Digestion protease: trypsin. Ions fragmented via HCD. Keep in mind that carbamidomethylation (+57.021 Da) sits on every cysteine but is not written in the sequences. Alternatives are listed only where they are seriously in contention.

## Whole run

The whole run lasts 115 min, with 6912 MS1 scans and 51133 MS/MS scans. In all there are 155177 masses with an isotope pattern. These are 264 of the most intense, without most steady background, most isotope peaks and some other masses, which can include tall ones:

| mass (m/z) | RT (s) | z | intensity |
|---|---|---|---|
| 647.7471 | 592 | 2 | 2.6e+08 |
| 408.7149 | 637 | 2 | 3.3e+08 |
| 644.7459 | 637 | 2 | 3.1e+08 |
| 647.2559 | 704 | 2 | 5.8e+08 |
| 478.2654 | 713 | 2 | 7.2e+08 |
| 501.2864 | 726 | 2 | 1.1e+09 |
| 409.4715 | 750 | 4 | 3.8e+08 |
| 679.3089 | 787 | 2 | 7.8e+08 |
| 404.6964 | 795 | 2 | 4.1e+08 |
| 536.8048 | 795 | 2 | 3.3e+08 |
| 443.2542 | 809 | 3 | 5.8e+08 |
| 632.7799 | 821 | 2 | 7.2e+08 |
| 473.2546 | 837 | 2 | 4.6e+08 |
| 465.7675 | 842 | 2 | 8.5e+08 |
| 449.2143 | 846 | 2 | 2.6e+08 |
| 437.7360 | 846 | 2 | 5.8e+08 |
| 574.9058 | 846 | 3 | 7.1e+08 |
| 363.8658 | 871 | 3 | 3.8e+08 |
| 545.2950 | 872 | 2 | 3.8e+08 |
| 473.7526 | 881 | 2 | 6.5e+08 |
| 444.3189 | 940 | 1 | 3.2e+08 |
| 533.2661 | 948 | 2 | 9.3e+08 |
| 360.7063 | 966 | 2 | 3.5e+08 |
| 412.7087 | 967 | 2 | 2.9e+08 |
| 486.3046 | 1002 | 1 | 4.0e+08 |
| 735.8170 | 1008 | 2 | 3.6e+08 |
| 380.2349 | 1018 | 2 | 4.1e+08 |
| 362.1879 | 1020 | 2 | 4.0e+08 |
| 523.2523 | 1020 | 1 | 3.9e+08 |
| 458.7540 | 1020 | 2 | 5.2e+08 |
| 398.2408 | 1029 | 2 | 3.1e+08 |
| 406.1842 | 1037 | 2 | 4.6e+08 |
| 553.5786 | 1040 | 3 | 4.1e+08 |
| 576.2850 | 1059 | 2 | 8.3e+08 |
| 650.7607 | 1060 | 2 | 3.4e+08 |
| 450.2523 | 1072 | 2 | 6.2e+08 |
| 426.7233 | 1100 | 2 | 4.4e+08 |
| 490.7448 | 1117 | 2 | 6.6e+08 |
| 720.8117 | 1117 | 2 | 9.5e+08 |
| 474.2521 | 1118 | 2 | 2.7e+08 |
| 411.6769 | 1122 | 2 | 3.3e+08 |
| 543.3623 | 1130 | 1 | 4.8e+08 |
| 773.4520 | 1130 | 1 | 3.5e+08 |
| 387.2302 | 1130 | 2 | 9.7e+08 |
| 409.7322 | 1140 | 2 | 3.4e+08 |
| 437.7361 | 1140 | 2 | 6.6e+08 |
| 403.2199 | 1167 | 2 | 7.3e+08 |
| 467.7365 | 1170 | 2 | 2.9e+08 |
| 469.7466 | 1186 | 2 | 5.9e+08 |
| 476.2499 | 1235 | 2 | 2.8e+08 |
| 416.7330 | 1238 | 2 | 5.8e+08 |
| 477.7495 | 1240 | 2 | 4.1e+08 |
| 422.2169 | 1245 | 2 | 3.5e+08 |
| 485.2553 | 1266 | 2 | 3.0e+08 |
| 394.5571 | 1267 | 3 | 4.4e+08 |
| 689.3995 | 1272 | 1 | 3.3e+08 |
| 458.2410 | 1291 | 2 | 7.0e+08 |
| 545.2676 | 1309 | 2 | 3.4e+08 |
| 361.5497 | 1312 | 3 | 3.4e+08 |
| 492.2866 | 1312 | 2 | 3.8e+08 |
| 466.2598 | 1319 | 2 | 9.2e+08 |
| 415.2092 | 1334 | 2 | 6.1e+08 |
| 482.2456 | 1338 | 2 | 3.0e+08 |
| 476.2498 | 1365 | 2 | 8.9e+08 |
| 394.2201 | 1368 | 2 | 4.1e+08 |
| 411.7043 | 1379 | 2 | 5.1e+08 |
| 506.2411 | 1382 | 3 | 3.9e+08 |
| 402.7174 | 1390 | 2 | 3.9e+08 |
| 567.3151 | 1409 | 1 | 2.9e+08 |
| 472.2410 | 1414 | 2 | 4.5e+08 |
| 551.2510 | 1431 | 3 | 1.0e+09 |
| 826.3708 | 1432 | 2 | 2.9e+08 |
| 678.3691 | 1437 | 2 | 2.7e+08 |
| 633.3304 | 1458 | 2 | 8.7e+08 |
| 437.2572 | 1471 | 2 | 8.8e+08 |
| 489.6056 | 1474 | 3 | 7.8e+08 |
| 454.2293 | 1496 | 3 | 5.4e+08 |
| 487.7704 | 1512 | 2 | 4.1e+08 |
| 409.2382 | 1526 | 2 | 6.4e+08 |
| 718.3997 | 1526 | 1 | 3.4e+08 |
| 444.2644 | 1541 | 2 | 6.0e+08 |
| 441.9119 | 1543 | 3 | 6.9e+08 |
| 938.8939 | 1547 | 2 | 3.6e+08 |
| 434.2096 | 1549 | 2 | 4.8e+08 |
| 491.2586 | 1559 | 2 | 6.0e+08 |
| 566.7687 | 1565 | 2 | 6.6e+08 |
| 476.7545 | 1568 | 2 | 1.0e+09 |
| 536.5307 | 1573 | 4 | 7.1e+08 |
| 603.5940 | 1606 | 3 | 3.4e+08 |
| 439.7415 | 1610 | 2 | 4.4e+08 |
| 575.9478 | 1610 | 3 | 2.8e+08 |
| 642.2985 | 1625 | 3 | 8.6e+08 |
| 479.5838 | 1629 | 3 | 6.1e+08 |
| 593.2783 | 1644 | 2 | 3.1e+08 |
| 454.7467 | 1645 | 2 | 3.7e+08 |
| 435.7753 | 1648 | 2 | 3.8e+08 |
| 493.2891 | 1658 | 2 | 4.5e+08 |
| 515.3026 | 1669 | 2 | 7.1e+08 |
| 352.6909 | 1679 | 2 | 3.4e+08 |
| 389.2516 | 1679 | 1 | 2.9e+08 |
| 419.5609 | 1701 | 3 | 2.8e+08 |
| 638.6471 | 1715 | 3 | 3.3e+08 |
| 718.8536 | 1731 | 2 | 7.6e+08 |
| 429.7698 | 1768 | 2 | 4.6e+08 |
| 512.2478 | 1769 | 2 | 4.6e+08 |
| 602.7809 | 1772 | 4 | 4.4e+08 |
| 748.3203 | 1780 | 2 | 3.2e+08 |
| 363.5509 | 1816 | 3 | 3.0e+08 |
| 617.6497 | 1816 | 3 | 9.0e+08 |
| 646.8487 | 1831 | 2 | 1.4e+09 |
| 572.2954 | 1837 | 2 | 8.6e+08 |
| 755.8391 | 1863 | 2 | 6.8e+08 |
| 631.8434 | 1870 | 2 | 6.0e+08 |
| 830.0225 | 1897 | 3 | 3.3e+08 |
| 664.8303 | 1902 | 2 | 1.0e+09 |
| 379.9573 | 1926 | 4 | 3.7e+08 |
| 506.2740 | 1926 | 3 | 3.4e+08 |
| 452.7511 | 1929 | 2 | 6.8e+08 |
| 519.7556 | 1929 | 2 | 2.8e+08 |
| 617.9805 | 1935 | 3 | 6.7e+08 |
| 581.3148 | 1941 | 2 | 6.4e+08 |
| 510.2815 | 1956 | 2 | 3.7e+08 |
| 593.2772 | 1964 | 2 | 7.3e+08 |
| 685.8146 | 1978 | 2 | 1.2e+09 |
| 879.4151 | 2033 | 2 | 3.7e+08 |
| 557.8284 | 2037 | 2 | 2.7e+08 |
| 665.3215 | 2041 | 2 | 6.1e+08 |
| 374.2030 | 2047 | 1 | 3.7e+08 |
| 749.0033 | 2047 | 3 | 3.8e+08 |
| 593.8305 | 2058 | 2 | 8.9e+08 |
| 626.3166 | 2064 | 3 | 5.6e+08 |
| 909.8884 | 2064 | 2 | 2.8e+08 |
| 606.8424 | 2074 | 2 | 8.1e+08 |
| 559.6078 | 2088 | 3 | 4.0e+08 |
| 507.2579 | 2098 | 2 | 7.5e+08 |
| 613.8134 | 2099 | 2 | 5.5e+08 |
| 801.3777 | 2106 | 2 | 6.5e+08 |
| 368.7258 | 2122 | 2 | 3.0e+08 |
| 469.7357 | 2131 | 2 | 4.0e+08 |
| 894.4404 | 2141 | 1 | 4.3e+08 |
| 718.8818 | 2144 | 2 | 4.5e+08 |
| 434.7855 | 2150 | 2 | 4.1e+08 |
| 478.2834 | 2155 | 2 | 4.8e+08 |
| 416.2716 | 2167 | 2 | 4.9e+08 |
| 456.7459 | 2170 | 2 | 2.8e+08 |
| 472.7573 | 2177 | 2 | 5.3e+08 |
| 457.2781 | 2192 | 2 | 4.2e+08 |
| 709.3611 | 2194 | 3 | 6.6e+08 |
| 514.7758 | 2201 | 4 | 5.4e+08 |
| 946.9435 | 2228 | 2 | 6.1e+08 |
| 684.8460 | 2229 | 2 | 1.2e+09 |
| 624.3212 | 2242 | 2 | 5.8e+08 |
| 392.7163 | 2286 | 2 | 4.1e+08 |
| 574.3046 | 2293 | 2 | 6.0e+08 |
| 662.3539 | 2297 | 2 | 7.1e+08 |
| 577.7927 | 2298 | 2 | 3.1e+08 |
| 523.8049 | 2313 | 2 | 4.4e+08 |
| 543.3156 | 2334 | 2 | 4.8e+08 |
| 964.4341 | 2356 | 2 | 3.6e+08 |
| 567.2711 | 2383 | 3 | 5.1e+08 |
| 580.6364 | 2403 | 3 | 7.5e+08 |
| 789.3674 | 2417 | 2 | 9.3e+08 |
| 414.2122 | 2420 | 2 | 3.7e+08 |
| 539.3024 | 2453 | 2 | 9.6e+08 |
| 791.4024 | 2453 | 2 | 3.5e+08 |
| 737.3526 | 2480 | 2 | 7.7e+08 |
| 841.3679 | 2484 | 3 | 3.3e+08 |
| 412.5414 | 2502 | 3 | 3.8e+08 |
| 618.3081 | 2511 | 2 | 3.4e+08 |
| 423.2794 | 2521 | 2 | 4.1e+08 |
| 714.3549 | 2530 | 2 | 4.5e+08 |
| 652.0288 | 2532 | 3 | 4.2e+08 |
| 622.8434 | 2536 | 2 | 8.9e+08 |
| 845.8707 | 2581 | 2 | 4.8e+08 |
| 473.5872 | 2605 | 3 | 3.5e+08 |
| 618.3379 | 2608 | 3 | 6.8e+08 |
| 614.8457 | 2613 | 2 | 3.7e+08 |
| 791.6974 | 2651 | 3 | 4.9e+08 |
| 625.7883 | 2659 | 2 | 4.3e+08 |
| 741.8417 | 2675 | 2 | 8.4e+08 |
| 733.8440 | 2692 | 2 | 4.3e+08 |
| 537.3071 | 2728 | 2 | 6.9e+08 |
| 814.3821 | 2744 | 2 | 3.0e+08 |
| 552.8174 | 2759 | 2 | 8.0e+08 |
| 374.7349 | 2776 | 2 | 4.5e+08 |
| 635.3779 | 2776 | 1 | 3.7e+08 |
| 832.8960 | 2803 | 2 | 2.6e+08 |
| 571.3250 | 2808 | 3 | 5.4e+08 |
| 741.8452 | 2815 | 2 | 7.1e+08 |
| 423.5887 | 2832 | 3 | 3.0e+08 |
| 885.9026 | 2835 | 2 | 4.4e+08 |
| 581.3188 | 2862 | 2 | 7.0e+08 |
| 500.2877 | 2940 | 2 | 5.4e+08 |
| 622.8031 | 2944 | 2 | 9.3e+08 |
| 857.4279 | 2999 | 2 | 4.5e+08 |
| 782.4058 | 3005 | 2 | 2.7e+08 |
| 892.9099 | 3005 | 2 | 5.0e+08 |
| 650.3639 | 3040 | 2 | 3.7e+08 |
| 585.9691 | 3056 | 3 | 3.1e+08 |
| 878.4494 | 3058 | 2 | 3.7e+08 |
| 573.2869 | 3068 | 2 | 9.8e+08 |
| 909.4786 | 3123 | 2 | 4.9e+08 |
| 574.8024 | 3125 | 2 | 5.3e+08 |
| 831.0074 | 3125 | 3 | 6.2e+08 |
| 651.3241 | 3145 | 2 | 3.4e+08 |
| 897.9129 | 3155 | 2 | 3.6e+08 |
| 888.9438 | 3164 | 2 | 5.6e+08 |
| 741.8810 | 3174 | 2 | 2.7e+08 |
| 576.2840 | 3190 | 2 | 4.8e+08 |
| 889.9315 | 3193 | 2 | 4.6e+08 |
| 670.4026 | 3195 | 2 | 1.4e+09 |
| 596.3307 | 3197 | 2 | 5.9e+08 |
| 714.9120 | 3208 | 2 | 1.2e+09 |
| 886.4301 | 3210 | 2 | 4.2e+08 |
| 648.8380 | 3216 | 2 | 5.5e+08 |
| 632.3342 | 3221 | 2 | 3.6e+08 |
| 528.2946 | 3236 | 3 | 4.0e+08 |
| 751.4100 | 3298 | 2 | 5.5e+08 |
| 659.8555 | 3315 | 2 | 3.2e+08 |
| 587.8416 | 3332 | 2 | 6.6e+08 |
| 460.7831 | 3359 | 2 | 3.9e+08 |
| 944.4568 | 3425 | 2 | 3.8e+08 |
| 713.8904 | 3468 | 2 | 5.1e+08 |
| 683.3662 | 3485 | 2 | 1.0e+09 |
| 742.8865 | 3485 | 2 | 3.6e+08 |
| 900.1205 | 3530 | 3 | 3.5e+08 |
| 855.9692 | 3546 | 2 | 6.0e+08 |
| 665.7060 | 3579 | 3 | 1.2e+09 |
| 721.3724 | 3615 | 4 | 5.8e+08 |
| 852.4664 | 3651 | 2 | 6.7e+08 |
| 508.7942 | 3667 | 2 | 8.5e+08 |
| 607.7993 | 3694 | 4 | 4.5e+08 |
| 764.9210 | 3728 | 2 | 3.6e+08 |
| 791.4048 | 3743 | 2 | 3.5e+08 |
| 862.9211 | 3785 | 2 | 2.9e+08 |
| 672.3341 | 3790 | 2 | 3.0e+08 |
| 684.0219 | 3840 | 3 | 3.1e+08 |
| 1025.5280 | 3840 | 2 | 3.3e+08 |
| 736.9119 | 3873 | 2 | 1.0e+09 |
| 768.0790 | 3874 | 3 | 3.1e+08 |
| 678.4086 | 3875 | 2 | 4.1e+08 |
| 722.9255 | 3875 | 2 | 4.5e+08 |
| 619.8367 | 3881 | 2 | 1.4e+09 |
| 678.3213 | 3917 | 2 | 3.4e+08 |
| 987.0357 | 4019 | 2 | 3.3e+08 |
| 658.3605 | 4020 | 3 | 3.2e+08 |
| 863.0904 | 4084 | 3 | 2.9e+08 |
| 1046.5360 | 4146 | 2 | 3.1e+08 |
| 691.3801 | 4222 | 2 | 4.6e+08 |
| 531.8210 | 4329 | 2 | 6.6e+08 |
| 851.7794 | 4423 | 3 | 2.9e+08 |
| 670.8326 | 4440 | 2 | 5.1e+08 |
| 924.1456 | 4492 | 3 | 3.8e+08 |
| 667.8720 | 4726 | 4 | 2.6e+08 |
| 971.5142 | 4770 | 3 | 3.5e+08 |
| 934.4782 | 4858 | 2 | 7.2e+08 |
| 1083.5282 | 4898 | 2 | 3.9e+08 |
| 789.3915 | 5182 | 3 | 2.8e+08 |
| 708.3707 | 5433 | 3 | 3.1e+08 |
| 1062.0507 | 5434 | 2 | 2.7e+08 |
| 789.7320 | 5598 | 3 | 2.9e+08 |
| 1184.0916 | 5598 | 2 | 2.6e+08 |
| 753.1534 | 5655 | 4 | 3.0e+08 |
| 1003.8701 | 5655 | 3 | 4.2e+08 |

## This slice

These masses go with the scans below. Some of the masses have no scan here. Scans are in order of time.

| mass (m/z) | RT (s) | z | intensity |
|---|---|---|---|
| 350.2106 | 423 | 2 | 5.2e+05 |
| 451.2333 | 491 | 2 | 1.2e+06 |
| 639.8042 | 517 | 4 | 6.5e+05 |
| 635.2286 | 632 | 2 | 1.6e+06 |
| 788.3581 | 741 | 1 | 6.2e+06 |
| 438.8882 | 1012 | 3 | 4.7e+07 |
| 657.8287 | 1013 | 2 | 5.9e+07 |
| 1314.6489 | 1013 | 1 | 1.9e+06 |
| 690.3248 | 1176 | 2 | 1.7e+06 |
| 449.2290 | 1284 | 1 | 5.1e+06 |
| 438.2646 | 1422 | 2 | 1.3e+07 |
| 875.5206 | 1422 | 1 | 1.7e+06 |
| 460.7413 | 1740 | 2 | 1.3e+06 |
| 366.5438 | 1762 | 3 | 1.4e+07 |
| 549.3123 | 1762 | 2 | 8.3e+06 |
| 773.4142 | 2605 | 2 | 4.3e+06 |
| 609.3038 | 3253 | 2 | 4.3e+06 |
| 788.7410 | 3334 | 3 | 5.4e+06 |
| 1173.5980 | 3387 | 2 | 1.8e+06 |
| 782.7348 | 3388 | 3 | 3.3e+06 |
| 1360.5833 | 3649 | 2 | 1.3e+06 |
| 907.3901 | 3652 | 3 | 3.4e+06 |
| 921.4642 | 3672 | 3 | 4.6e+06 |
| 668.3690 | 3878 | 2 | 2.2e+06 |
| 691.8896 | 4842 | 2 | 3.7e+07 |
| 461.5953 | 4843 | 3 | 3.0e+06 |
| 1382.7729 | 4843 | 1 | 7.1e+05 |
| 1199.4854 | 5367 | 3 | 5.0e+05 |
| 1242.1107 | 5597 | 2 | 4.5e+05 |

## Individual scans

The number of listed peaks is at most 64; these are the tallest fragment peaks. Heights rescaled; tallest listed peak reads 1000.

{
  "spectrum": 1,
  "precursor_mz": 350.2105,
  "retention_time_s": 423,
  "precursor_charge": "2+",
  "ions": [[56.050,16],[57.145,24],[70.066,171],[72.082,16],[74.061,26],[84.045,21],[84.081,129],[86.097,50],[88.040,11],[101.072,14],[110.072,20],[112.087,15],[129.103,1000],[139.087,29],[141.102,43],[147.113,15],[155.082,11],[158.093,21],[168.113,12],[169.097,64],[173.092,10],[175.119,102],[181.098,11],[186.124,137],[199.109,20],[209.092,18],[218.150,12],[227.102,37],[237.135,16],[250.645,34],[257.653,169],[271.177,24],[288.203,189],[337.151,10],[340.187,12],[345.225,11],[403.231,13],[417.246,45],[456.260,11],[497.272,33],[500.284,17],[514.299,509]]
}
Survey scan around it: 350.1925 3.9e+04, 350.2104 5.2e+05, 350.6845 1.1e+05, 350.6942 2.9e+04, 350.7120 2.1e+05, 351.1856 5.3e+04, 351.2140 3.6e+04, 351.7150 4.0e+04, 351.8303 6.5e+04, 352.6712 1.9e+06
Putative IDs: unidentified

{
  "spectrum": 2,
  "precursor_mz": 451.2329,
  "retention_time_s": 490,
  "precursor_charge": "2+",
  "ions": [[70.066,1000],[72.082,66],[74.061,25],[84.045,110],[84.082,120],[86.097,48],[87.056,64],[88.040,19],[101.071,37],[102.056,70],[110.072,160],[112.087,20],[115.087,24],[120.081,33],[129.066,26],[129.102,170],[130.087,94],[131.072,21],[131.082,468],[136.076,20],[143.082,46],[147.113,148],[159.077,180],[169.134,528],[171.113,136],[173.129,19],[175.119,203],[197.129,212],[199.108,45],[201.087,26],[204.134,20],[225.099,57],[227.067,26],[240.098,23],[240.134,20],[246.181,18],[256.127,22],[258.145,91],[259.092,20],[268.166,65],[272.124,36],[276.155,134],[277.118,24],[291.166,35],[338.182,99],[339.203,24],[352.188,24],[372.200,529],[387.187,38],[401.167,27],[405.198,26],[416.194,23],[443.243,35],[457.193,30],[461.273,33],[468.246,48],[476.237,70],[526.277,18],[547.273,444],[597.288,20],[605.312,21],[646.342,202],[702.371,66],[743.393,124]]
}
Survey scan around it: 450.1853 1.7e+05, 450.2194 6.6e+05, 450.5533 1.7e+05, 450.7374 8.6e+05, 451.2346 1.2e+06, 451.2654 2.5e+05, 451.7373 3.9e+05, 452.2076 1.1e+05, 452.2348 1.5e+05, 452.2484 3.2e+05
Putative IDs:
1) SAPVAAEEK (0.90)
Ions assigned: 70.066 -> imm. P, 372.200 -> y7 2+, 169.134 -> PV-CO internal, 131.082 -> a2, 547.273 -> y5, 197.129 -> PV internal, 646.342 -> y6, 159.077 -> b2, 129.102 -> y1-H2O, 147.113 -> y1, 171.113 -> VA internal, 276.155 -> y2, 743.393 -> y7, 84.082 -> imm. K-NH3, 84.045 -> imm. E-H2O, 130.087 -> y1-NH3, 258.145 -> y2-H2O, 102.056 -> imm. E, 476.237 -> y4, 72.082 -> imm. V, 268.166 -> APV internal, 468.246 -> PVAAE internal, 143.082 -> AA internal, 387.187 -> y3-H2O, 272.124 -> AAE internal, 401.167 -> AAEE internal, 201.087 -> AE internal, 405.198 -> y3, 115.087 -> AA-CO internal, 339.203 -> APVA internal, 256.127 -> b3, 259.092 -> EE internal, 597.288 -> PVAAEE internal

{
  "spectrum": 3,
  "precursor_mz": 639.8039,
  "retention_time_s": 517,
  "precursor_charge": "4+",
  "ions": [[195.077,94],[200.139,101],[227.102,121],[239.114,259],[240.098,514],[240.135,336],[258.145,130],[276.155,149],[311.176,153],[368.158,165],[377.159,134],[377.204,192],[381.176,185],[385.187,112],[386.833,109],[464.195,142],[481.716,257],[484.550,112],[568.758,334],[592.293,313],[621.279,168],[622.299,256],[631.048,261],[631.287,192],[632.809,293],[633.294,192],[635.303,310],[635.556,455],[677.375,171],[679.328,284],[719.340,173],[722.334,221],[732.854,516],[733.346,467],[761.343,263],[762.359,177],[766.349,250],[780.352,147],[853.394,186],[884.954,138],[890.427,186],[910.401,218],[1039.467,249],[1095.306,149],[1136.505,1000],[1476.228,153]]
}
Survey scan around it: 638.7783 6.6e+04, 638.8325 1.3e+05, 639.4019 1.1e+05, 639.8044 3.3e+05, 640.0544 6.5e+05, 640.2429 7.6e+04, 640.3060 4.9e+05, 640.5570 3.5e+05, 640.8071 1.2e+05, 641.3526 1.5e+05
Putative IDs:
1) QQQQHQNSIAEKPEGSSSGSATEK (0.99)
Ions assigned: 1136.505 -> y12, 732.854 -> y15 2+, 240.098 -> b2-NH3, 635.556 -> prec-NH3 4+, 568.758 -> y12 2+, 592.293 -> y6, 635.303 -> prec-H2O 4+, 632.809 -> y13 2+, 679.328 -> y7, 761.343 -> b6-NH3, 239.114 -> b2-H2O, 481.716 -> b8-NH3 2+, 766.349 -> y8, 1039.467 -> y11, 910.401 -> y10, 377.204 -> y3, 853.394 -> y9, 381.176 -> b6-NH3 2+, 368.158 -> b3-NH3, 276.155 -> y2, 258.145 -> y2-H2O, 227.102 -> PE internal, 385.187 -> b3

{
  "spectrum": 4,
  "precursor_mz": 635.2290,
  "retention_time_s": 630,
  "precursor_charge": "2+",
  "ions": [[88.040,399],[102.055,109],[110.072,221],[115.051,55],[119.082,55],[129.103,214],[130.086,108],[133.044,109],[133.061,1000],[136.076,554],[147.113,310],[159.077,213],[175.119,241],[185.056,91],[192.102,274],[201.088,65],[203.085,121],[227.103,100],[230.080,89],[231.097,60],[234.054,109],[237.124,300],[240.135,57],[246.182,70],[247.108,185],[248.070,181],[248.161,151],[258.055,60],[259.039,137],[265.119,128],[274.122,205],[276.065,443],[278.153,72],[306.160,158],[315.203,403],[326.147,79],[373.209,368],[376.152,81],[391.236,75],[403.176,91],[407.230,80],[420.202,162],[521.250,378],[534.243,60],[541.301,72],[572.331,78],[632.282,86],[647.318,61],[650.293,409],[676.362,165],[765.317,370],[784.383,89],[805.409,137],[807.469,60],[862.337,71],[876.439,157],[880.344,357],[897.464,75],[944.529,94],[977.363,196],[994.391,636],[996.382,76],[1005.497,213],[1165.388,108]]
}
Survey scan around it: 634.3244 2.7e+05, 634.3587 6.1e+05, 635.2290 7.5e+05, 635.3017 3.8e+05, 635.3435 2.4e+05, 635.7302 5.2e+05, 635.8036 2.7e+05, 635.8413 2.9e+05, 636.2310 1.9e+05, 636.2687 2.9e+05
Putative IDs:
1) DCNDDETNMR (0.99)
Ions assigned: 994.391 -> y8, 276.065 -> b2, 650.293 -> y5, 88.040 -> a1, 521.250 -> y4, 765.317 -> y6, 880.344 -> y7, 175.119 -> y1, 977.363 -> y8-NH3, 248.070 -> a2, 420.202 -> y3, 306.160 -> y2, 133.044 -> imm. C(cam), 102.055 -> imm. E, 403.176 -> y3-NH3, 632.282 -> y5-H2O, 862.337 -> y7-H2O, 258.055 -> b2-H2O

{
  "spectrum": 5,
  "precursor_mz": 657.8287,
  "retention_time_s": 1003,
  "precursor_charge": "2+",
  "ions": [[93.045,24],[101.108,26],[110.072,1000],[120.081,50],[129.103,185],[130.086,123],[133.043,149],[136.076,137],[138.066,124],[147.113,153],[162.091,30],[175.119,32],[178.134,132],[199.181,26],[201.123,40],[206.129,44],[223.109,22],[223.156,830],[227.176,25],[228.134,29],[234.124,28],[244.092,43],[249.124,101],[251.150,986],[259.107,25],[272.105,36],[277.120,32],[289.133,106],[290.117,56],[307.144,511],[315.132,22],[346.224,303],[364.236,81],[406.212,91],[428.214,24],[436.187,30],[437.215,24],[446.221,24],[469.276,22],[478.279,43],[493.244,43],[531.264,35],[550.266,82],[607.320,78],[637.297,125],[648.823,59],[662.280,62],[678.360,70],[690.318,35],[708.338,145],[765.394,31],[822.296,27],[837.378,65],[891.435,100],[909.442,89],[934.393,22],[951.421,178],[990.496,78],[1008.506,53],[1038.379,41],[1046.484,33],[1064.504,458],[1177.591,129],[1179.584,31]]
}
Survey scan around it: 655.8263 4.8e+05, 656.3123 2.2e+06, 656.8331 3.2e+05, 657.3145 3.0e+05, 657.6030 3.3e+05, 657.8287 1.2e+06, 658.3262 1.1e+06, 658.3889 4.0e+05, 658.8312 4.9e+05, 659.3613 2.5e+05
Putative IDs:
1) HLLNEASGSVCK (0.99)
Ions assigned: 110.072 -> imm. H, 251.150 -> b2, 223.156 -> a2, 307.144 -> y2, 1064.504 -> y10, 346.224 -> b3-H2O, 129.103 -> y1-H2O, 951.421 -> y9, 147.113 -> y1, 133.043 -> imm. C(cam), 708.338 -> y7, 1177.591 -> y11, 637.297 -> y6, 130.086 -> y1-NH3, 289.133 -> y2-H2O, 891.435 -> b9-H2O, 406.212 -> y3, 909.442 -> b9, 550.266 -> y5, 364.236 -> b3, 990.496 -> b10-H2O, 607.320 -> b5, 678.360 -> b6, 837.378 -> y8, 648.823 -> prec-H2O 2+, 290.117 -> y2-NH3, 1008.506 -> b10, 244.092 -> NE internal, 493.244 -> y4, 478.279 -> b4, 690.318 -> y7-H2O, 765.394 -> b7, 228.134 -> LN internal, 199.181 -> LL-CO internal, 101.108 -> imm. K, 227.176 -> LL internal, 428.214 -> LNEA internal, 446.221 -> b9-H2O 2+, 934.393 -> y9-NH3, 315.132 -> NEA internal

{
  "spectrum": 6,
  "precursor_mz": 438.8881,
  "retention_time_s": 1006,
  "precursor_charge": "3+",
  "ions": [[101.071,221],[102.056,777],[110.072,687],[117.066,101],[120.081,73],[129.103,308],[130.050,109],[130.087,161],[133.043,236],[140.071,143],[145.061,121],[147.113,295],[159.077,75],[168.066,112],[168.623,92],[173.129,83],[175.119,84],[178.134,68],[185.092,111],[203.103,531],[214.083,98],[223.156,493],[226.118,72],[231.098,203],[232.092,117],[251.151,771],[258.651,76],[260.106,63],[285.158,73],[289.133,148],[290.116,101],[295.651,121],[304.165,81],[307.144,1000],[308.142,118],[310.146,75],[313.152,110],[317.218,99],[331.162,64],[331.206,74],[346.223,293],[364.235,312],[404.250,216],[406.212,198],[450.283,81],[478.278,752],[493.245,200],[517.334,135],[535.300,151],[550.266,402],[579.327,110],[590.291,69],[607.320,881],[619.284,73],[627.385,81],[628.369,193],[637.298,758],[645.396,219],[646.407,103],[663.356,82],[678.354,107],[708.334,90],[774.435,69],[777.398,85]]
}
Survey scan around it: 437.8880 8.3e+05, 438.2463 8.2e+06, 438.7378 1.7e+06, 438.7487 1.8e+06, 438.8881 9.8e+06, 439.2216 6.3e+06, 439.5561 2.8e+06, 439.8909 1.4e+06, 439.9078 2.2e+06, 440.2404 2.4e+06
Same neutral mass as scan 5, at another charge and at about the same time. The peaks in common include that scan's b6, y1, y2, y3, y4, y5, y6 and y7.
Putative IDs:
1) HLLNEASGSVCK (0.99)
Ions assigned: 307.144 -> y2, 607.320 -> b5, 102.056 -> imm. E, 251.151 -> b2, 637.298 -> y6, 478.278 -> b4, 110.072 -> imm. H, 223.156 -> a2, 550.266 -> y5, 364.235 -> b3, 129.103 -> y1-H2O, 147.113 -> y1, 346.223 -> b3-H2O, 133.043 -> imm. C(cam), 493.245 -> y4, 406.212 -> y3, 130.087 -> y1-NH3, 289.133 -> y2-H2O, 295.651 -> b5-NH3 2+, 145.061 -> SG internal, 232.092 -> SGS internal, 579.327 -> a5, 678.354 -> b6, 290.116 -> y2-NH3, 117.066 -> SG-CO internal, 214.083 -> SGS-H2O internal, 708.334 -> y7, 304.165 -> b5 2+, 450.283 -> a4, 310.146 -> y6-H2O 2+, 159.077 -> AS internal, 619.284 -> y6-H2O, 590.291 -> b5-NH3, 331.162 -> SGSV internal, 260.106 -> VC internal

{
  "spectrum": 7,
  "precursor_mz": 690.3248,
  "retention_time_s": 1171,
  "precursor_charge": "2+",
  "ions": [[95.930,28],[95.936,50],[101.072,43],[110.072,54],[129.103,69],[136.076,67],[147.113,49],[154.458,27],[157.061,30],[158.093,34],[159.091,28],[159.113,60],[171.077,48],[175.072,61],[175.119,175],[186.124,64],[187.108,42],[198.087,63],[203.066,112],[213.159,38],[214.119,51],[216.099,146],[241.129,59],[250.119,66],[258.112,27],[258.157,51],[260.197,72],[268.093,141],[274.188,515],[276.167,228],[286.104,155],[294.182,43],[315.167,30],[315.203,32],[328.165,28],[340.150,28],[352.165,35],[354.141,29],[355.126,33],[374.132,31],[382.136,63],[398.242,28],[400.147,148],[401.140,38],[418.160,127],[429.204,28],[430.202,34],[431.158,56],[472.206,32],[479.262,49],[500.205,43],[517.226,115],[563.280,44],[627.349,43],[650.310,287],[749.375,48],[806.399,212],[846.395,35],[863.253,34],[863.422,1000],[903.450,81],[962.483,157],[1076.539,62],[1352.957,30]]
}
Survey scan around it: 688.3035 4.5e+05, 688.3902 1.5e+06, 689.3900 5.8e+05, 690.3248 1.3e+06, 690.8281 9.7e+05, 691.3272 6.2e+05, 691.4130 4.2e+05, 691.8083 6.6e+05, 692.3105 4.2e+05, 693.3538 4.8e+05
Putative IDs:
1) DSTNVGGVSSSDVR (0.99)
Ions assigned: 863.422 -> y9, 274.188 -> y2, 650.310 -> y6, 806.399 -> y8, 175.119 -> y1, 962.483 -> y10, 286.104 -> b3-H2O, 400.147 -> b4-H2O, 216.099 -> TN internal, 418.160 -> b4, 517.226 -> b5, 203.066 -> b2, 186.124 -> NV-CO internal, 198.087 -> TN-H2O internal, 1076.539 -> y11, 175.072 -> a2, 159.113 -> VS-CO internal, 214.119 -> NV internal, 749.375 -> y7, 563.280 -> y5, 500.205 -> b5-NH3, 187.108 -> VS internal, 846.395 -> y9-NH3, 158.093 -> y1-NH3, 315.167 -> TNV internal

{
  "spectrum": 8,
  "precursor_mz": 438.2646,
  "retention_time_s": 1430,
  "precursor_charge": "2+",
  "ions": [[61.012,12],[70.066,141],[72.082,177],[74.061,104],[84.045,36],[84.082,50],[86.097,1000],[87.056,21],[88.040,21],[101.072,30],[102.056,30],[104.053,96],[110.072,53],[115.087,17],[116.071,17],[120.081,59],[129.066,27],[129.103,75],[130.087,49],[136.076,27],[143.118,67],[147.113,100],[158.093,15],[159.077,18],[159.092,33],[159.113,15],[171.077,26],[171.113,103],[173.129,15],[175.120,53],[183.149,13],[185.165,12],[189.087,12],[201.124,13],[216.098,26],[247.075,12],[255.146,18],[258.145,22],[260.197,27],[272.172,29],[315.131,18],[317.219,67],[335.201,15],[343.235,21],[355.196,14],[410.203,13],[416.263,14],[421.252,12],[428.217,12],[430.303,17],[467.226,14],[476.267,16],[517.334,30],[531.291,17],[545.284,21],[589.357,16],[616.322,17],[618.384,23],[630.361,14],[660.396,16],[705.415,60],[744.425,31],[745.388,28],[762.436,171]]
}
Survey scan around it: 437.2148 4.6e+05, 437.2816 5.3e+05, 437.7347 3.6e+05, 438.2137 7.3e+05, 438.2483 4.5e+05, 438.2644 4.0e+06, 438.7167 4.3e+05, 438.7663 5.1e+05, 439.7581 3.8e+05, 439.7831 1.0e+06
Putative IDs:
1) LGSTSIGIK (0.99)
Ions assigned: 86.097 -> imm. L/I, 762.436 -> y8, 74.061 -> imm. T, 171.113 -> b2, 147.113 -> y1, 129.103 -> y1-H2O, 317.219 -> y3, 143.118 -> a2, 705.415 -> y7, 84.082 -> imm. K-NH3, 130.087 -> y1-NH3, 744.425 -> y8-H2O, 517.334 -> y5, 260.197 -> y2, 171.077 -> ST-H2O internal, 618.384 -> y6, 258.145 -> b3, 430.303 -> y4, 173.129 -> SI-CO internal, 201.124 -> SI internal, 189.087 -> ST internal, 428.217 -> b5-H2O

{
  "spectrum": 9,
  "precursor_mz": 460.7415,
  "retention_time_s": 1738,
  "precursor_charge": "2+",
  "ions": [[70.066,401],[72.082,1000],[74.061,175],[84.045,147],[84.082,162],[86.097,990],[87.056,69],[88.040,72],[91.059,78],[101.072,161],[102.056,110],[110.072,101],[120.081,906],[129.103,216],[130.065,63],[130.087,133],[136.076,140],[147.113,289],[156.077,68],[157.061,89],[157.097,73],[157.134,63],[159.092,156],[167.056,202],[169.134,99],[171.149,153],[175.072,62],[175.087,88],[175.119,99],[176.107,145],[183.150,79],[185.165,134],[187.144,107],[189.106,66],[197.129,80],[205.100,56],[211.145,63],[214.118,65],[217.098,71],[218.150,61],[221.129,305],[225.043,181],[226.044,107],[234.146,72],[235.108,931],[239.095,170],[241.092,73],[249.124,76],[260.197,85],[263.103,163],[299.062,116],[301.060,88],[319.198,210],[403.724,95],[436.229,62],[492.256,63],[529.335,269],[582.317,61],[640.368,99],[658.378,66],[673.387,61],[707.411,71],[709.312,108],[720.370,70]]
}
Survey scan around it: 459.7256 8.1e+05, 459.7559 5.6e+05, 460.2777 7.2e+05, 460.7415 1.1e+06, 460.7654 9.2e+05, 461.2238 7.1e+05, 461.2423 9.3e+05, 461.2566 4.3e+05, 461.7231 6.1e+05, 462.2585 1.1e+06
Putative IDs:
1) DFEPITAK (0.98)
Ions assigned: 86.097 -> imm. L/I, 235.108 -> a2, 120.081 -> imm. F, 70.066 -> imm. P, 147.113 -> y1, 529.335 -> y5, 129.103 -> y1-H2O, 319.198 -> y3, 74.061 -> imm. T, 263.103 -> b2, 84.082 -> imm. K-NH3, 84.045 -> imm. E-H2O, 130.087 -> y1-NH3, 102.056 -> imm. E, 640.368 -> y6-H2O, 183.150 -> PI-CO internal, 88.040 -> a1, 658.378 -> y6, 211.145 -> PI internal, 218.150 -> y2

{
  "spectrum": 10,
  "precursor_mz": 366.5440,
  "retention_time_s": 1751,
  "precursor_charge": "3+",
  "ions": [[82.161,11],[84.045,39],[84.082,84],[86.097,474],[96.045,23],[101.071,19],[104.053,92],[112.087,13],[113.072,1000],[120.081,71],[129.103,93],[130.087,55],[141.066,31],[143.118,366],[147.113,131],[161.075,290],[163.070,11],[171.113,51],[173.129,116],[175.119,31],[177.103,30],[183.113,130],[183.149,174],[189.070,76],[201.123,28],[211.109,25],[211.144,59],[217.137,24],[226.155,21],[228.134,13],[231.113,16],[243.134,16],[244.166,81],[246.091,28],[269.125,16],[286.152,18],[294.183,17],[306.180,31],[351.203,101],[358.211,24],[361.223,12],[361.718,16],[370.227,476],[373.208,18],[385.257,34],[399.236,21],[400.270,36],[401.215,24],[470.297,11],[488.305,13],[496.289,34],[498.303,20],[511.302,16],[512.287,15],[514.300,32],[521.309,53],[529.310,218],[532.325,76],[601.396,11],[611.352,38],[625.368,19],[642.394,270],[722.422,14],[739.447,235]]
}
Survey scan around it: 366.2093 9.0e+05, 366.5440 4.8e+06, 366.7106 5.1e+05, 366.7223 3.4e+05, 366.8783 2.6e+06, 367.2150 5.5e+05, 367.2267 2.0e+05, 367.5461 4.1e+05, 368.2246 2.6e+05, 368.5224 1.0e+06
Putative IDs:
1) GMGLPLERPK (0.99)
Ions assigned: 370.227 -> y6 2+, 86.097 -> imm. L/I, 143.118 -> GL-CO internal, 161.075 -> a2, 642.394 -> y5, 739.447 -> y6, 529.310 -> y4, 183.149 -> LP-CO internal, 147.113 -> y1, 129.103 -> y1-H2O, 104.053 -> imm. M, 84.082 -> imm. K-NH3, 244.166 -> y2, 189.070 -> b2, 211.144 -> LP internal, 130.087 -> y1-NH3, 171.113 -> GL internal, 84.045 -> imm. E-H2O, 400.270 -> y3, 496.289 -> PLER internal, 246.091 -> b3, 226.155 -> y2-H2O, 399.236 -> LER internal, 625.368 -> y5-NH3, 286.152 -> ER internal, 361.718 -> y6-NH3 2+, 511.302 -> y4-H2O, 243.134 -> LE internal, 512.287 -> y4-NH3, 722.422 -> y6-NH3, 112.087 -> imm. R-NH3, 361.223 -> y6-H2O 2+

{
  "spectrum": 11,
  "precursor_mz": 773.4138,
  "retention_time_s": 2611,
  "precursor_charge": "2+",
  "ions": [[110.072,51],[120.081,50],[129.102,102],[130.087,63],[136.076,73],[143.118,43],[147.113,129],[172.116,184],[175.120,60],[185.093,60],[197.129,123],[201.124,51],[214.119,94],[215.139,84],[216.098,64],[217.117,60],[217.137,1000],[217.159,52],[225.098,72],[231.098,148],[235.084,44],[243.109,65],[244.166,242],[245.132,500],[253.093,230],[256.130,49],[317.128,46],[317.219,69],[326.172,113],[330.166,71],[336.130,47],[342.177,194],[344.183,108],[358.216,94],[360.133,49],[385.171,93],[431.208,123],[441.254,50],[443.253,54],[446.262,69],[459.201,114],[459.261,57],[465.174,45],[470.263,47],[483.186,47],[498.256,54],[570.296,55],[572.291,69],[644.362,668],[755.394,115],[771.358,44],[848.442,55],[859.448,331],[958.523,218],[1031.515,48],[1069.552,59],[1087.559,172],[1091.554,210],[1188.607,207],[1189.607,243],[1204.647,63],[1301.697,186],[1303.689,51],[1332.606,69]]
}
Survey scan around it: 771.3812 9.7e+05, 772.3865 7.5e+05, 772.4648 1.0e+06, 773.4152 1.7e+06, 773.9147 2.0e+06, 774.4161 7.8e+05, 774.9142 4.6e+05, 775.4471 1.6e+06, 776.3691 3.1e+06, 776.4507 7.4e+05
Putative IDs:
1) MILTEVSQPTEGIK (0.99)
Ions assigned: 217.137 -> a2, 644.362 -> y6, 245.132 -> b2, 859.448 -> y8, 1189.607 -> y11 13C, 958.523 -> y9, 1188.607 -> y11, 1301.697 -> y12, 1087.559 -> y10, 231.098 -> TE internal, 147.113 -> y1, 197.129 -> LT-H2O internal, 755.394 -> y7-NH3, 326.172 -> LTE-H2O internal, 344.183 -> LTE internal, 129.102 -> y1-H2O, 358.216 -> b3, 385.171 -> PTEG internal, 215.139 -> LT internal, 330.166 -> TEV internal, 446.262 -> y4, 317.219 -> y3, 216.098 -> SQ internal, 130.087 -> y1-NH3, 1069.552 -> y10-H2O, 459.261 -> b4, 570.296 -> b5-H2O, 443.253 -> LTEV internal, 498.256 -> PTEGI internal, 441.254 -> b4-H2O

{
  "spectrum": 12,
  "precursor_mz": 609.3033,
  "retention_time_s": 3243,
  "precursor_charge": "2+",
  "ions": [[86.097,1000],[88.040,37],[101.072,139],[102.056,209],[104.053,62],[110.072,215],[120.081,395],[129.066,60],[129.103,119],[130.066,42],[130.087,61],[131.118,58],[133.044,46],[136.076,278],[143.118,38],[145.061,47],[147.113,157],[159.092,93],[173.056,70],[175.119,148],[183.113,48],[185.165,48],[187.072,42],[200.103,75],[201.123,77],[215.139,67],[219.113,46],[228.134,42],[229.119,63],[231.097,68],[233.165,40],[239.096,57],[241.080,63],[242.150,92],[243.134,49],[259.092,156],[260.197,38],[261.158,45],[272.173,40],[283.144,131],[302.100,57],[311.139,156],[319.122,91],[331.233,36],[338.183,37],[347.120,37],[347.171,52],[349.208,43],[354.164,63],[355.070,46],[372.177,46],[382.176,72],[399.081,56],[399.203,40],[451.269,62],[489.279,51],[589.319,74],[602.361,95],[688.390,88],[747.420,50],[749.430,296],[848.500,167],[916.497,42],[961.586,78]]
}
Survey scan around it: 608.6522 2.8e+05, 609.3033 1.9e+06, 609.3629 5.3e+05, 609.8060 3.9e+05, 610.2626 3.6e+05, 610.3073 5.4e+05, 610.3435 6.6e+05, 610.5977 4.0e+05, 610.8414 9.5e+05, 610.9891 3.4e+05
Putative IDs:
1) DGEDLVEEALK (0.90)
Ions assigned: 86.097 -> imm. L/I, 102.056 -> imm. E, 147.113 -> y1, 129.103 -> y1-H2O, 688.390 -> y6, 589.319 -> y5, 173.056 -> b2, 130.087 -> y1-NH3, 302.100 -> b3, 145.061 -> a2, 916.497 -> y8, 260.197 -> y2, 88.040 -> a1, 331.233 -> y3

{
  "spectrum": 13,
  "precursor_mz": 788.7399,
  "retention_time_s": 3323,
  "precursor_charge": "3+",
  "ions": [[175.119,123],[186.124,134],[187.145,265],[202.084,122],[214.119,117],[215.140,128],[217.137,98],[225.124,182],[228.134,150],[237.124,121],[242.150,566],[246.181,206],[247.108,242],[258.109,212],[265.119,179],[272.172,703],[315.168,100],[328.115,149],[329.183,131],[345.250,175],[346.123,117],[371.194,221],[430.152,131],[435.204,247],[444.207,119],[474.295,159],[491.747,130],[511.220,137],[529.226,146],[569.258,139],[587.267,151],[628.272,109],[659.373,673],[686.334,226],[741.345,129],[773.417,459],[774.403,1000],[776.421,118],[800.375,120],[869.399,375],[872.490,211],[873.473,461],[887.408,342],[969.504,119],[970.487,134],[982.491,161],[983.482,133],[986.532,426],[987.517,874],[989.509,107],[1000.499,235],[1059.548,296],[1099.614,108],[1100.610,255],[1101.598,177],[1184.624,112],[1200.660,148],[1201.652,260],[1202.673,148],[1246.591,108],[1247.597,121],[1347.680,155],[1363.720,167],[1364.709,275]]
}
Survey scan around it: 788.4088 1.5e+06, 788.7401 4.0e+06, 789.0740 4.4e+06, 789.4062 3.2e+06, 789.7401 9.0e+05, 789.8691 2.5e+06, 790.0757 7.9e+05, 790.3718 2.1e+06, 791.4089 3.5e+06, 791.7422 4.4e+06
Putative IDs:
1) LQESEVNSIYTLNVN(deam)GQEVVK (0.95)
Ions assigned: 774.403 -> y7, 987.517 -> y9, 659.373 -> y6, 242.150 -> b2, 873.473 -> y8, 869.399 -> b8-H2O, 887.408 -> b8, 1364.709 -> y12, 187.145 -> TL-CO internal, 1201.652 -> y11, 1100.610 -> y10, 247.108 -> YT-H2O internal, 1000.499 -> b9, 686.334 -> b6, 371.194 -> b3, 258.109 -> QE internal, 246.181 -> y2, 225.124 -> b2-NH3, 265.119 -> YT internal, 345.250 -> y3, 982.491 -> b9-H2O, 474.295 -> y4, 1347.680 -> y12-NH3, 587.267 -> b5, 228.134 -> LN internal, 328.115 -> ESE-H2O internal, 569.258 -> b5-H2O, 970.487 -> y9-NH3, 186.124 -> VN-CO internal, 983.482 -> b9-NH3, 329.183 -> TLN internal, 215.140 -> TL internal, 202.084 -> NS internal, 237.124 -> YT-CO internal, 1247.597 -> b11-NH3, 800.375 -> b7, 969.504 -> y9-H2O, 346.123 -> ESE internal, 214.119 -> VN internal, 1184.624 -> y11-NH3, 1246.591 -> b11-H2O, 315.168 -> NSI internal

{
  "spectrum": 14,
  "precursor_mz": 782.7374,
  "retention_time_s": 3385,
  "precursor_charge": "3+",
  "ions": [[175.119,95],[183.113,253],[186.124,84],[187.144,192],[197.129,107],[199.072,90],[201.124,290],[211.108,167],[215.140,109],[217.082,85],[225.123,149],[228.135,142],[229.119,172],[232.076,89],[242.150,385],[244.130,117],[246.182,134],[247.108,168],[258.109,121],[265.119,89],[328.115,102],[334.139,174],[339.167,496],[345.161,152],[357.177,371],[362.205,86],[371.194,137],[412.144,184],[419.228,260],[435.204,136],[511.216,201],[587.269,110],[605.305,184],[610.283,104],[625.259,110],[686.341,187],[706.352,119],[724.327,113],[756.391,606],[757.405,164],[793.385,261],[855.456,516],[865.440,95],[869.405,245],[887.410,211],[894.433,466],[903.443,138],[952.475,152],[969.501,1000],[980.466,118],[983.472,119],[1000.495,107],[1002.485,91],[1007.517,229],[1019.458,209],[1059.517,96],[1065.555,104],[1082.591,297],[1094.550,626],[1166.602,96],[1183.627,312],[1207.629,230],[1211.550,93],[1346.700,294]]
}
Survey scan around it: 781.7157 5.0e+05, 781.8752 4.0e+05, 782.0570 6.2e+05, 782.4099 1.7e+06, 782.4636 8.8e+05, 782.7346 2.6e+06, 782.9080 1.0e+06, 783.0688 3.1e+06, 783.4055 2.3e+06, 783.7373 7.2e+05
Relative to scan 13, the neutral mass is about 18.01 Da lighter. Recurring here: that scan's b2, b3, b5, b6, b8, b9 and y2. Shifted by that mass: that scan's y7 to 756.391, y8 to 855.456, y9 to 969.501, y10 to 1082.591, y11 to 1183.627.
Putative IDs:
1) LQESEVNSIYTLNVN(-nh3)GQEVVK (0.55)
2) LQESEVNSIYTLNVNGQ(-nh3)EVVK (0.20)
Too few site-determining ions to place the modification firmly.
Ions assigned under the best match: 969.501 -> y9, 756.391 -> y7, 855.456 -> y8, 339.167 -> QEV-H2O internal, 242.150 -> b2, 357.177 -> QEV internal, 1183.627 -> y11, 1082.591 -> y10, 1346.700 -> y12, 201.124 -> SI internal, 419.228 -> y8-H2O 2+, 183.113 -> SI-H2O internal, 869.405 -> b8-H2O, 887.410 -> b8, 187.144 -> TL-CO internal, 686.341 -> b6, 229.119 -> EV internal, 247.108 -> YT-H2O internal, 211.108 -> EV-H2O internal, 952.475 -> y9-NH3, 225.123 -> b2-NH3, 228.135 -> LN internal, 371.194 -> b3, 246.182 -> y2, 258.109 -> QE internal, 983.472 -> b9-NH3, 587.269 -> b5, 215.140 -> TL internal, 197.129 -> TL-H2O internal, 1000.495 -> b9, 1065.555 -> y10-NH3, 1166.602 -> y11-NH3, 199.072 -> ES-H2O internal, 265.119 -> YT internal, 217.082 -> ES internal

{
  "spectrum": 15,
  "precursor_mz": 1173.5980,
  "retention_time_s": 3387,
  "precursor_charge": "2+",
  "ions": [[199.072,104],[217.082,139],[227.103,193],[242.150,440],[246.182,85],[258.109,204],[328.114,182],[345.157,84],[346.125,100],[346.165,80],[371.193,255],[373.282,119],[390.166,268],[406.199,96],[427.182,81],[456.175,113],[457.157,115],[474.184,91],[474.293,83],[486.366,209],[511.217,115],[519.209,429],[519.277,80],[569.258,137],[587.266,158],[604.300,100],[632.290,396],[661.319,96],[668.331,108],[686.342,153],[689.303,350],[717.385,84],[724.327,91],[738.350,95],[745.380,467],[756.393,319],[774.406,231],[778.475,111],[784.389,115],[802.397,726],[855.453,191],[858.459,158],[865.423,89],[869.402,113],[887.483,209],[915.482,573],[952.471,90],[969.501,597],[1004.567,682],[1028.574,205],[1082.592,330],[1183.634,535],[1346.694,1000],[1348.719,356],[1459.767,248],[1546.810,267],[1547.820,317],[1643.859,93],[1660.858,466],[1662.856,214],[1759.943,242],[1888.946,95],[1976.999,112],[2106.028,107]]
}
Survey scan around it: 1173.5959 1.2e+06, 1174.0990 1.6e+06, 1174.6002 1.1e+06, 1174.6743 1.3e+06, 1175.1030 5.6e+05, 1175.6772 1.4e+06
Against scan 13, this peptide measures about 18.02 Da lighter. Shared peaks include that scan's b2, b3, b5, b6, y2 and y4. Moved by the same mass: scan 13's y7 to 756.393, y8 to 855.453, y9 to 969.501, y10 to 1082.592, y11 to 1183.634.
Putative IDs:
1) LQESEVNSIYTLNVN(-nh3)GQEVVK (0.55)
2) LQESEVNSIYTLNVNGQ(-nh3)EVVK (0.20)
Too few site-determining ions to place the modification firmly.
Ions assigned under the best match: 1346.694 -> y12, 969.501 -> y9, 1183.634 -> y11, 1660.858 -> y15, 242.150 -> b2, 1082.592 -> y10, 756.393 -> y7, 1547.820 -> y14 13C, 1546.810 -> y14, 371.193 -> b3, 1459.767 -> y13, 1759.943 -> y16, 258.109 -> QE internal, 855.453 -> y8, 328.114 -> ESE-H2O internal, 587.266 -> b5, 686.342 -> b6, 217.082 -> ES internal, 569.258 -> b5-H2O, 869.402 -> b8-H2O, 668.331 -> b6-H2O, 199.072 -> ES-H2O internal, 346.125 -> ESE internal, 1888.946 -> y17, 474.184 -> QESE internal, 952.471 -> y9-NH3, 246.182 -> y2, 474.293 -> y4

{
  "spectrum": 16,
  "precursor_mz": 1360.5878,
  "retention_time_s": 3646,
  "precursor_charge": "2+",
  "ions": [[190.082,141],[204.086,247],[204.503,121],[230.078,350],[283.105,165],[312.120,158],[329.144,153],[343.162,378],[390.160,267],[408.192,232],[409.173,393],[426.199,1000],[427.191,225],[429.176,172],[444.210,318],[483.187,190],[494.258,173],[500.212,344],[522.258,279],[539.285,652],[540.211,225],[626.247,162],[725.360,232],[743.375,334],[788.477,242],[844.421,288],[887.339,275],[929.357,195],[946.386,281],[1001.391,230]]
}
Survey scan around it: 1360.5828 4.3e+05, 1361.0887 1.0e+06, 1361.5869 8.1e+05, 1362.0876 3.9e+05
Putative IDs:
1) DNLTLWTSDVGAEDQEQEGNQEAGN (0.90)
Ions assigned: 426.199 -> b4-H2O, 539.285 -> b5-H2O, 343.162 -> b3, 230.078 -> b2, 500.212 -> y5-H2O, 743.375 -> b6, 444.210 -> b4, 844.421 -> b7, 946.386 -> y9, 390.160 -> y4, 725.360 -> b6-H2O, 929.357 -> y9-NH3, 429.176 -> QEGN internal, 329.144 -> QEA internal, 190.082 -> y2

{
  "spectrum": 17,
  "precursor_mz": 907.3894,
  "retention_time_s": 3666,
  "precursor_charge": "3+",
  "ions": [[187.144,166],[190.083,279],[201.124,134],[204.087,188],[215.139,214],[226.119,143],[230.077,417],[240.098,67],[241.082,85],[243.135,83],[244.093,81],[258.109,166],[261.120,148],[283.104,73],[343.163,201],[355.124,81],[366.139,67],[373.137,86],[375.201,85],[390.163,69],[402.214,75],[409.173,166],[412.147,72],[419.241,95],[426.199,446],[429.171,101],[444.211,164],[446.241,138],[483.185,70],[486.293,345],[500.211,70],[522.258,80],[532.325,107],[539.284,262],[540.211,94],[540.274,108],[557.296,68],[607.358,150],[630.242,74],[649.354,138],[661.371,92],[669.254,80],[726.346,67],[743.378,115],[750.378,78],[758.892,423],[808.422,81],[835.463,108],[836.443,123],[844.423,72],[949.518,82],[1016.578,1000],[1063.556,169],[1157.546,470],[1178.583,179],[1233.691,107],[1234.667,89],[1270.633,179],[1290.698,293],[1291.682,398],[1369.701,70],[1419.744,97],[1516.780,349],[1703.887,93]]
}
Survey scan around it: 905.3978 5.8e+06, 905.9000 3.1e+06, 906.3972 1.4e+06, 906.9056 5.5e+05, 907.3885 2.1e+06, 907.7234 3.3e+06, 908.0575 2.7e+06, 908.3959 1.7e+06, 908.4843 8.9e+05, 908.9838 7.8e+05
Same neutral mass as scan 16, in a different charge state and at about the same time. Shared peaks include scan 16's b2, b3, b4, b6, b7, y2 and y4.
Putative IDs:
1) DNLTLWTSDVGAEDQEQEGNQEAGN (0.90)
Ions assigned: 426.199 -> b4-H2O, 230.077 -> b2, 190.083 -> y2, 539.284 -> b5-H2O, 343.163 -> b3, 258.109 -> GAE internal, 444.211 -> b4, 261.120 -> y3, 743.378 -> b6, 540.274 -> b5-NH3, 429.171 -> QEGN internal, 373.137 -> y4-NH3, 244.093 -> y3-NH3, 844.423 -> b7, 500.211 -> y5-H2O, 390.163 -> y4, 557.296 -> b5, 726.346 -> b6-NH3, 240.098 -> GAE-H2O internal

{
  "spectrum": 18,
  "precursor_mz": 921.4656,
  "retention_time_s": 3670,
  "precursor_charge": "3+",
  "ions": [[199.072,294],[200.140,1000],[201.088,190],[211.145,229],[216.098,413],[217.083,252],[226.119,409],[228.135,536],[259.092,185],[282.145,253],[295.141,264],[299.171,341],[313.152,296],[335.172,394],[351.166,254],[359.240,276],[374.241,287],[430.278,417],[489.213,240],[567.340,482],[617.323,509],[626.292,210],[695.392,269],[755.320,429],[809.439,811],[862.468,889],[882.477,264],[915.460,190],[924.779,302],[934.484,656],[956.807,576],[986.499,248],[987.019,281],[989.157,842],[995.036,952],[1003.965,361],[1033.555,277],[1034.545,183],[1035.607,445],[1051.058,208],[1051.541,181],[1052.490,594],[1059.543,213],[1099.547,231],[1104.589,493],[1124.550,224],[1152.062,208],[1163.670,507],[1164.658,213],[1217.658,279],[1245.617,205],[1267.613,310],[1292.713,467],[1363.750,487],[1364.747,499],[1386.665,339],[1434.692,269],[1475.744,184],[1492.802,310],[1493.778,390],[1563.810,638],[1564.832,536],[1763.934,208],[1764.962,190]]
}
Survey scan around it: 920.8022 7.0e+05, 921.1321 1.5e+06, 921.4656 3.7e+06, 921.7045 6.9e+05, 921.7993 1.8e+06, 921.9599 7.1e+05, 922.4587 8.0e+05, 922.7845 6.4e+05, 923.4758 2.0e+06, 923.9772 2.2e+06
Putative IDs:
1) QVASEEEPQSLAEAEQLLNQHAAIR isolated at M+1 (0.99)
Ions assigned: 200.140 -> a2, 995.036 -> y18 2+, 809.439 -> y7, 1563.810 -> y14, 228.135 -> b2, 1163.670 -> y10, 1364.747 -> y12 13C, 1363.750 -> y12, 567.340 -> y5, 1292.713 -> y11, 1035.607 -> y9, 755.320 -> b7-H2O, 430.278 -> y4, 216.098 -> QS internal, 226.119 -> PQ internal, 299.171 -> b3, 1267.613 -> y23 2+, 1492.802 -> y13, 313.152 -> PQS internal, 199.072 -> SE-H2O internal, 359.240 -> y3, 695.392 -> y6, 295.141 -> PQS-H2O internal, 882.477 -> y16 2+, 282.145 -> b3-NH3, 217.083 -> SE internal, 986.499 -> y18-NH3 2+, 1059.543 -> y19 2+, 1051.058 -> y19-NH3 2+, 1763.934 -> y16, 201.088 -> AE internal, 915.460 -> prec-NH3 3+, 259.092 -> EE internal, 1475.744 -> y13-NH3

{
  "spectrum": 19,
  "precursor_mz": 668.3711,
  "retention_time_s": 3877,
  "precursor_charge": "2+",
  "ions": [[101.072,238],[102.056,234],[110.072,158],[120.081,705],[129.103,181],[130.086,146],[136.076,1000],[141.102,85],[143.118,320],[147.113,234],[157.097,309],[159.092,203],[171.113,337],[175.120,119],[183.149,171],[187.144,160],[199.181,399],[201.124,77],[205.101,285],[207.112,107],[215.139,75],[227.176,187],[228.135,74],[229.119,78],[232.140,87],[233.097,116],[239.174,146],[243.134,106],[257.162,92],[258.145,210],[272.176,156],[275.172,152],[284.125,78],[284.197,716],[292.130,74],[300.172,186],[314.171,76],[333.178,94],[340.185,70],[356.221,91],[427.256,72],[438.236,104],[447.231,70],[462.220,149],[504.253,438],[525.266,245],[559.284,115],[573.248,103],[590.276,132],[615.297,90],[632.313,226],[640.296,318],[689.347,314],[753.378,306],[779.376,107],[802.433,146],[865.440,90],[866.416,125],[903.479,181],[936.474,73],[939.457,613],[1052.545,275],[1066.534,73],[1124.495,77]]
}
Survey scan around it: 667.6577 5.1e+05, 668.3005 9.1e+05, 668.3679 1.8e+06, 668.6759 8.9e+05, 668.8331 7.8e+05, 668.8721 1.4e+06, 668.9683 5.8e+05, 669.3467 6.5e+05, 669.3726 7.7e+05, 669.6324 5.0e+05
Putative IDs:
1) GLIIWIDSYQK (0.99)
Ions assigned: 136.076 -> imm. Y, 284.197 -> b3, 939.457 -> y7, 199.181 -> LI-CO internal, 171.113 -> b2, 143.118 -> a2, 640.296 -> y5, 753.378 -> y6, 1052.545 -> y8, 525.266 -> y4, 101.072 -> imm. Q, 147.113 -> y1, 258.145 -> y2-NH3, 159.092 -> imm. W, 227.176 -> LI internal, 300.172 -> IW internal, 129.103 -> y1-H2O, 272.176 -> IW-CO internal, 275.172 -> y2, 130.086 -> y1-NH3, 438.236 -> y3, 257.162 -> y2-H2O, 229.119 -> ID internal, 201.124 -> ID-CO internal, 292.130 -> YQ internal

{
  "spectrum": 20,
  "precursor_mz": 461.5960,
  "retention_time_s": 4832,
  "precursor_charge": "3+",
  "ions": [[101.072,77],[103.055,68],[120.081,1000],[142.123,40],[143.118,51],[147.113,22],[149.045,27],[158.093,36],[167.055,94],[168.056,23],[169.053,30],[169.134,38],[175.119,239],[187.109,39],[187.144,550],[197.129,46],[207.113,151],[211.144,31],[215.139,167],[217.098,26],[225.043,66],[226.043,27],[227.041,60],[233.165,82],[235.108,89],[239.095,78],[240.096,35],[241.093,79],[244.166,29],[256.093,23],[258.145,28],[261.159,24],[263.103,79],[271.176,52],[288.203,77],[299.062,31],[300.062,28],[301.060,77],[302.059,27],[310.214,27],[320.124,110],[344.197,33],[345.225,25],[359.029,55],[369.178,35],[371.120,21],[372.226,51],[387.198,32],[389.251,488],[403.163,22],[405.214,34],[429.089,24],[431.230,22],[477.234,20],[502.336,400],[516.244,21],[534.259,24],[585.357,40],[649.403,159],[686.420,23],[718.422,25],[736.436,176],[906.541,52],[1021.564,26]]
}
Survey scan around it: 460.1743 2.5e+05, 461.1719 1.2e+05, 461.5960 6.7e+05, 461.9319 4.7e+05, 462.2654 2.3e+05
Putative IDs:
1) TLFDGLSFITIR (0.99)
Ions assigned: 120.081 -> imm. F, 187.144 -> a2, 389.251 -> y3, 502.336 -> y4, 175.119 -> y1, 736.436 -> y6, 215.139 -> b2, 649.403 -> y5, 207.113 -> SF-CO internal, 320.124 -> FDG internal, 235.108 -> SF internal, 233.165 -> LF-CO internal, 263.103 -> FD internal, 288.203 -> y2, 271.176 -> y2-NH3, 906.541 -> y8, 372.226 -> y3-NH3, 197.129 -> b2-H2O, 158.093 -> y1-NH3, 405.214 -> GLSF internal, 344.197 -> b3-H2O, 258.145 -> GLS internal, 217.098 -> SF-H2O internal, 1021.564 -> y9, 718.422 -> y6-H2O, 261.159 -> LF internal, 534.259 -> b5, 516.244 -> b5-H2O, 477.234 -> b4

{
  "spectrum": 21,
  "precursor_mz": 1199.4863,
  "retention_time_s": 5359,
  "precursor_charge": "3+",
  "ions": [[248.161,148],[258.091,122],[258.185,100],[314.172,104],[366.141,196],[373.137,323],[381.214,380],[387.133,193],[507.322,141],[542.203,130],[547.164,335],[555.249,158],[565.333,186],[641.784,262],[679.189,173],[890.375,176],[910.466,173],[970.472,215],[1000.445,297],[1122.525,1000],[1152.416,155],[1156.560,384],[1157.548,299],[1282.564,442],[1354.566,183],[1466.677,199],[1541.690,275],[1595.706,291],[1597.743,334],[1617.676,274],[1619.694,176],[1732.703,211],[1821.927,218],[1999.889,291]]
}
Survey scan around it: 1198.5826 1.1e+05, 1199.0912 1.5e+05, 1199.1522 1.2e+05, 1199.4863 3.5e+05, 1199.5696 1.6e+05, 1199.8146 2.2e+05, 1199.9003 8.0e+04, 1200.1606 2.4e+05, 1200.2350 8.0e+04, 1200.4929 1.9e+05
Putative IDs:
1) DQEWSLMCPCECPGLDDCWGEEFEALYAK isolated at M+1 (0.90)
Ions assigned: 1156.560 -> y10, 381.214 -> y3, 547.164 -> CPCE internal, 373.137 -> b3, 1000.445 -> y17 2+, 1999.889 -> y17, 1617.676 -> y13, 970.472 -> y8, 1732.703 -> y14, 387.133 -> PCE internal, 565.333 -> y5, 890.375 -> b7, 314.172 -> EAL internal

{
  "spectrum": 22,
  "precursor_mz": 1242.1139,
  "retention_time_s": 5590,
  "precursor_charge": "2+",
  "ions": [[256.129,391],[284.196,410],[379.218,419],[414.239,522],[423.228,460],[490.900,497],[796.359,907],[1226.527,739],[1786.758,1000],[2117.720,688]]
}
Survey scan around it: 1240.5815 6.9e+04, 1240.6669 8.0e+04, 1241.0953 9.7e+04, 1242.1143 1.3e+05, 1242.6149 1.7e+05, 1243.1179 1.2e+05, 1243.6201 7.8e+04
Putative IDs:
1) LSNVVIAFAENVETAENCVFEK (0.60)
Ions assigned: 796.359 -> y6, 1226.527 -> y10, 414.239 -> b4, 423.228 -> y3, 284.196 -> VIA internal

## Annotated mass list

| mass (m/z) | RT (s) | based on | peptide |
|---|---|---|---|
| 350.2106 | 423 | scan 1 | unlabelled |
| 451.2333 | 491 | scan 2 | SAPVAAEEK |
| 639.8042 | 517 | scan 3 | QQQQHQNSIAEKPEGSSSGSATEK |
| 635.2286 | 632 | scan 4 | DCNDDETNMR |
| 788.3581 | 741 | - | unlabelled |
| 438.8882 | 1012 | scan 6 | HLLNEASGSVCK |
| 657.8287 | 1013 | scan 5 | HLLNEASGSVCK |
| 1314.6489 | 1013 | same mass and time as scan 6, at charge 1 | HLLNEASGSVCK |
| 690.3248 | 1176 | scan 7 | DSTNVGGVSSSDVR |
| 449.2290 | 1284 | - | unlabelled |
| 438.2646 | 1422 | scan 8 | LGSTSIGIK |
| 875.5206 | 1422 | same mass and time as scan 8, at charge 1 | LGSTSIGIK |
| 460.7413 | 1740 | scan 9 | DFEPITAK |
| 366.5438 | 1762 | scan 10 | GMGLPLERPK |
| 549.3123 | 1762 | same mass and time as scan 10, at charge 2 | GMGLPLERPK |
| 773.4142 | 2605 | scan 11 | MILTEVSQPTEGIK |
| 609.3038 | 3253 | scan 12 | DGEDLVEEALK |
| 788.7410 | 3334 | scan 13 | LQESEVNSIYTLNVN(deam)GQEVVK |
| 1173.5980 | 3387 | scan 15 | LQESEVNSIYTLNVN(-nh3)GQEVVK (uncertain) |
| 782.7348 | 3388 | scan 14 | LQESEVNSIYTLNVN(-nh3)GQEVVK (uncertain) |
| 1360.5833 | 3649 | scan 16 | DNLTLWTSDVGAEDQEQEGNQEAGN |
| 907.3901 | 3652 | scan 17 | DNLTLWTSDVGAEDQEQEGNQEAGN |
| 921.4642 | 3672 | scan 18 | QVASEEEPQSLAEAEQLLNQHAAIR isolated at M+1 |
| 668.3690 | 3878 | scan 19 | GLIIWIDSYQK |
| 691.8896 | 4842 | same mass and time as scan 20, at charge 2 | TLFDGLSFITIR |
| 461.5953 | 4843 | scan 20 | TLFDGLSFITIR |
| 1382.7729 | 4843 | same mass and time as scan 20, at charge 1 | TLFDGLSFITIR |
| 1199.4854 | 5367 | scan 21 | DQEWSLMCPCECPGLDDCWGEEFEALYAK isolated at M+1 |
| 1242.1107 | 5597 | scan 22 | LSNVVIAFAENVETAENCVFEK (uncertain) |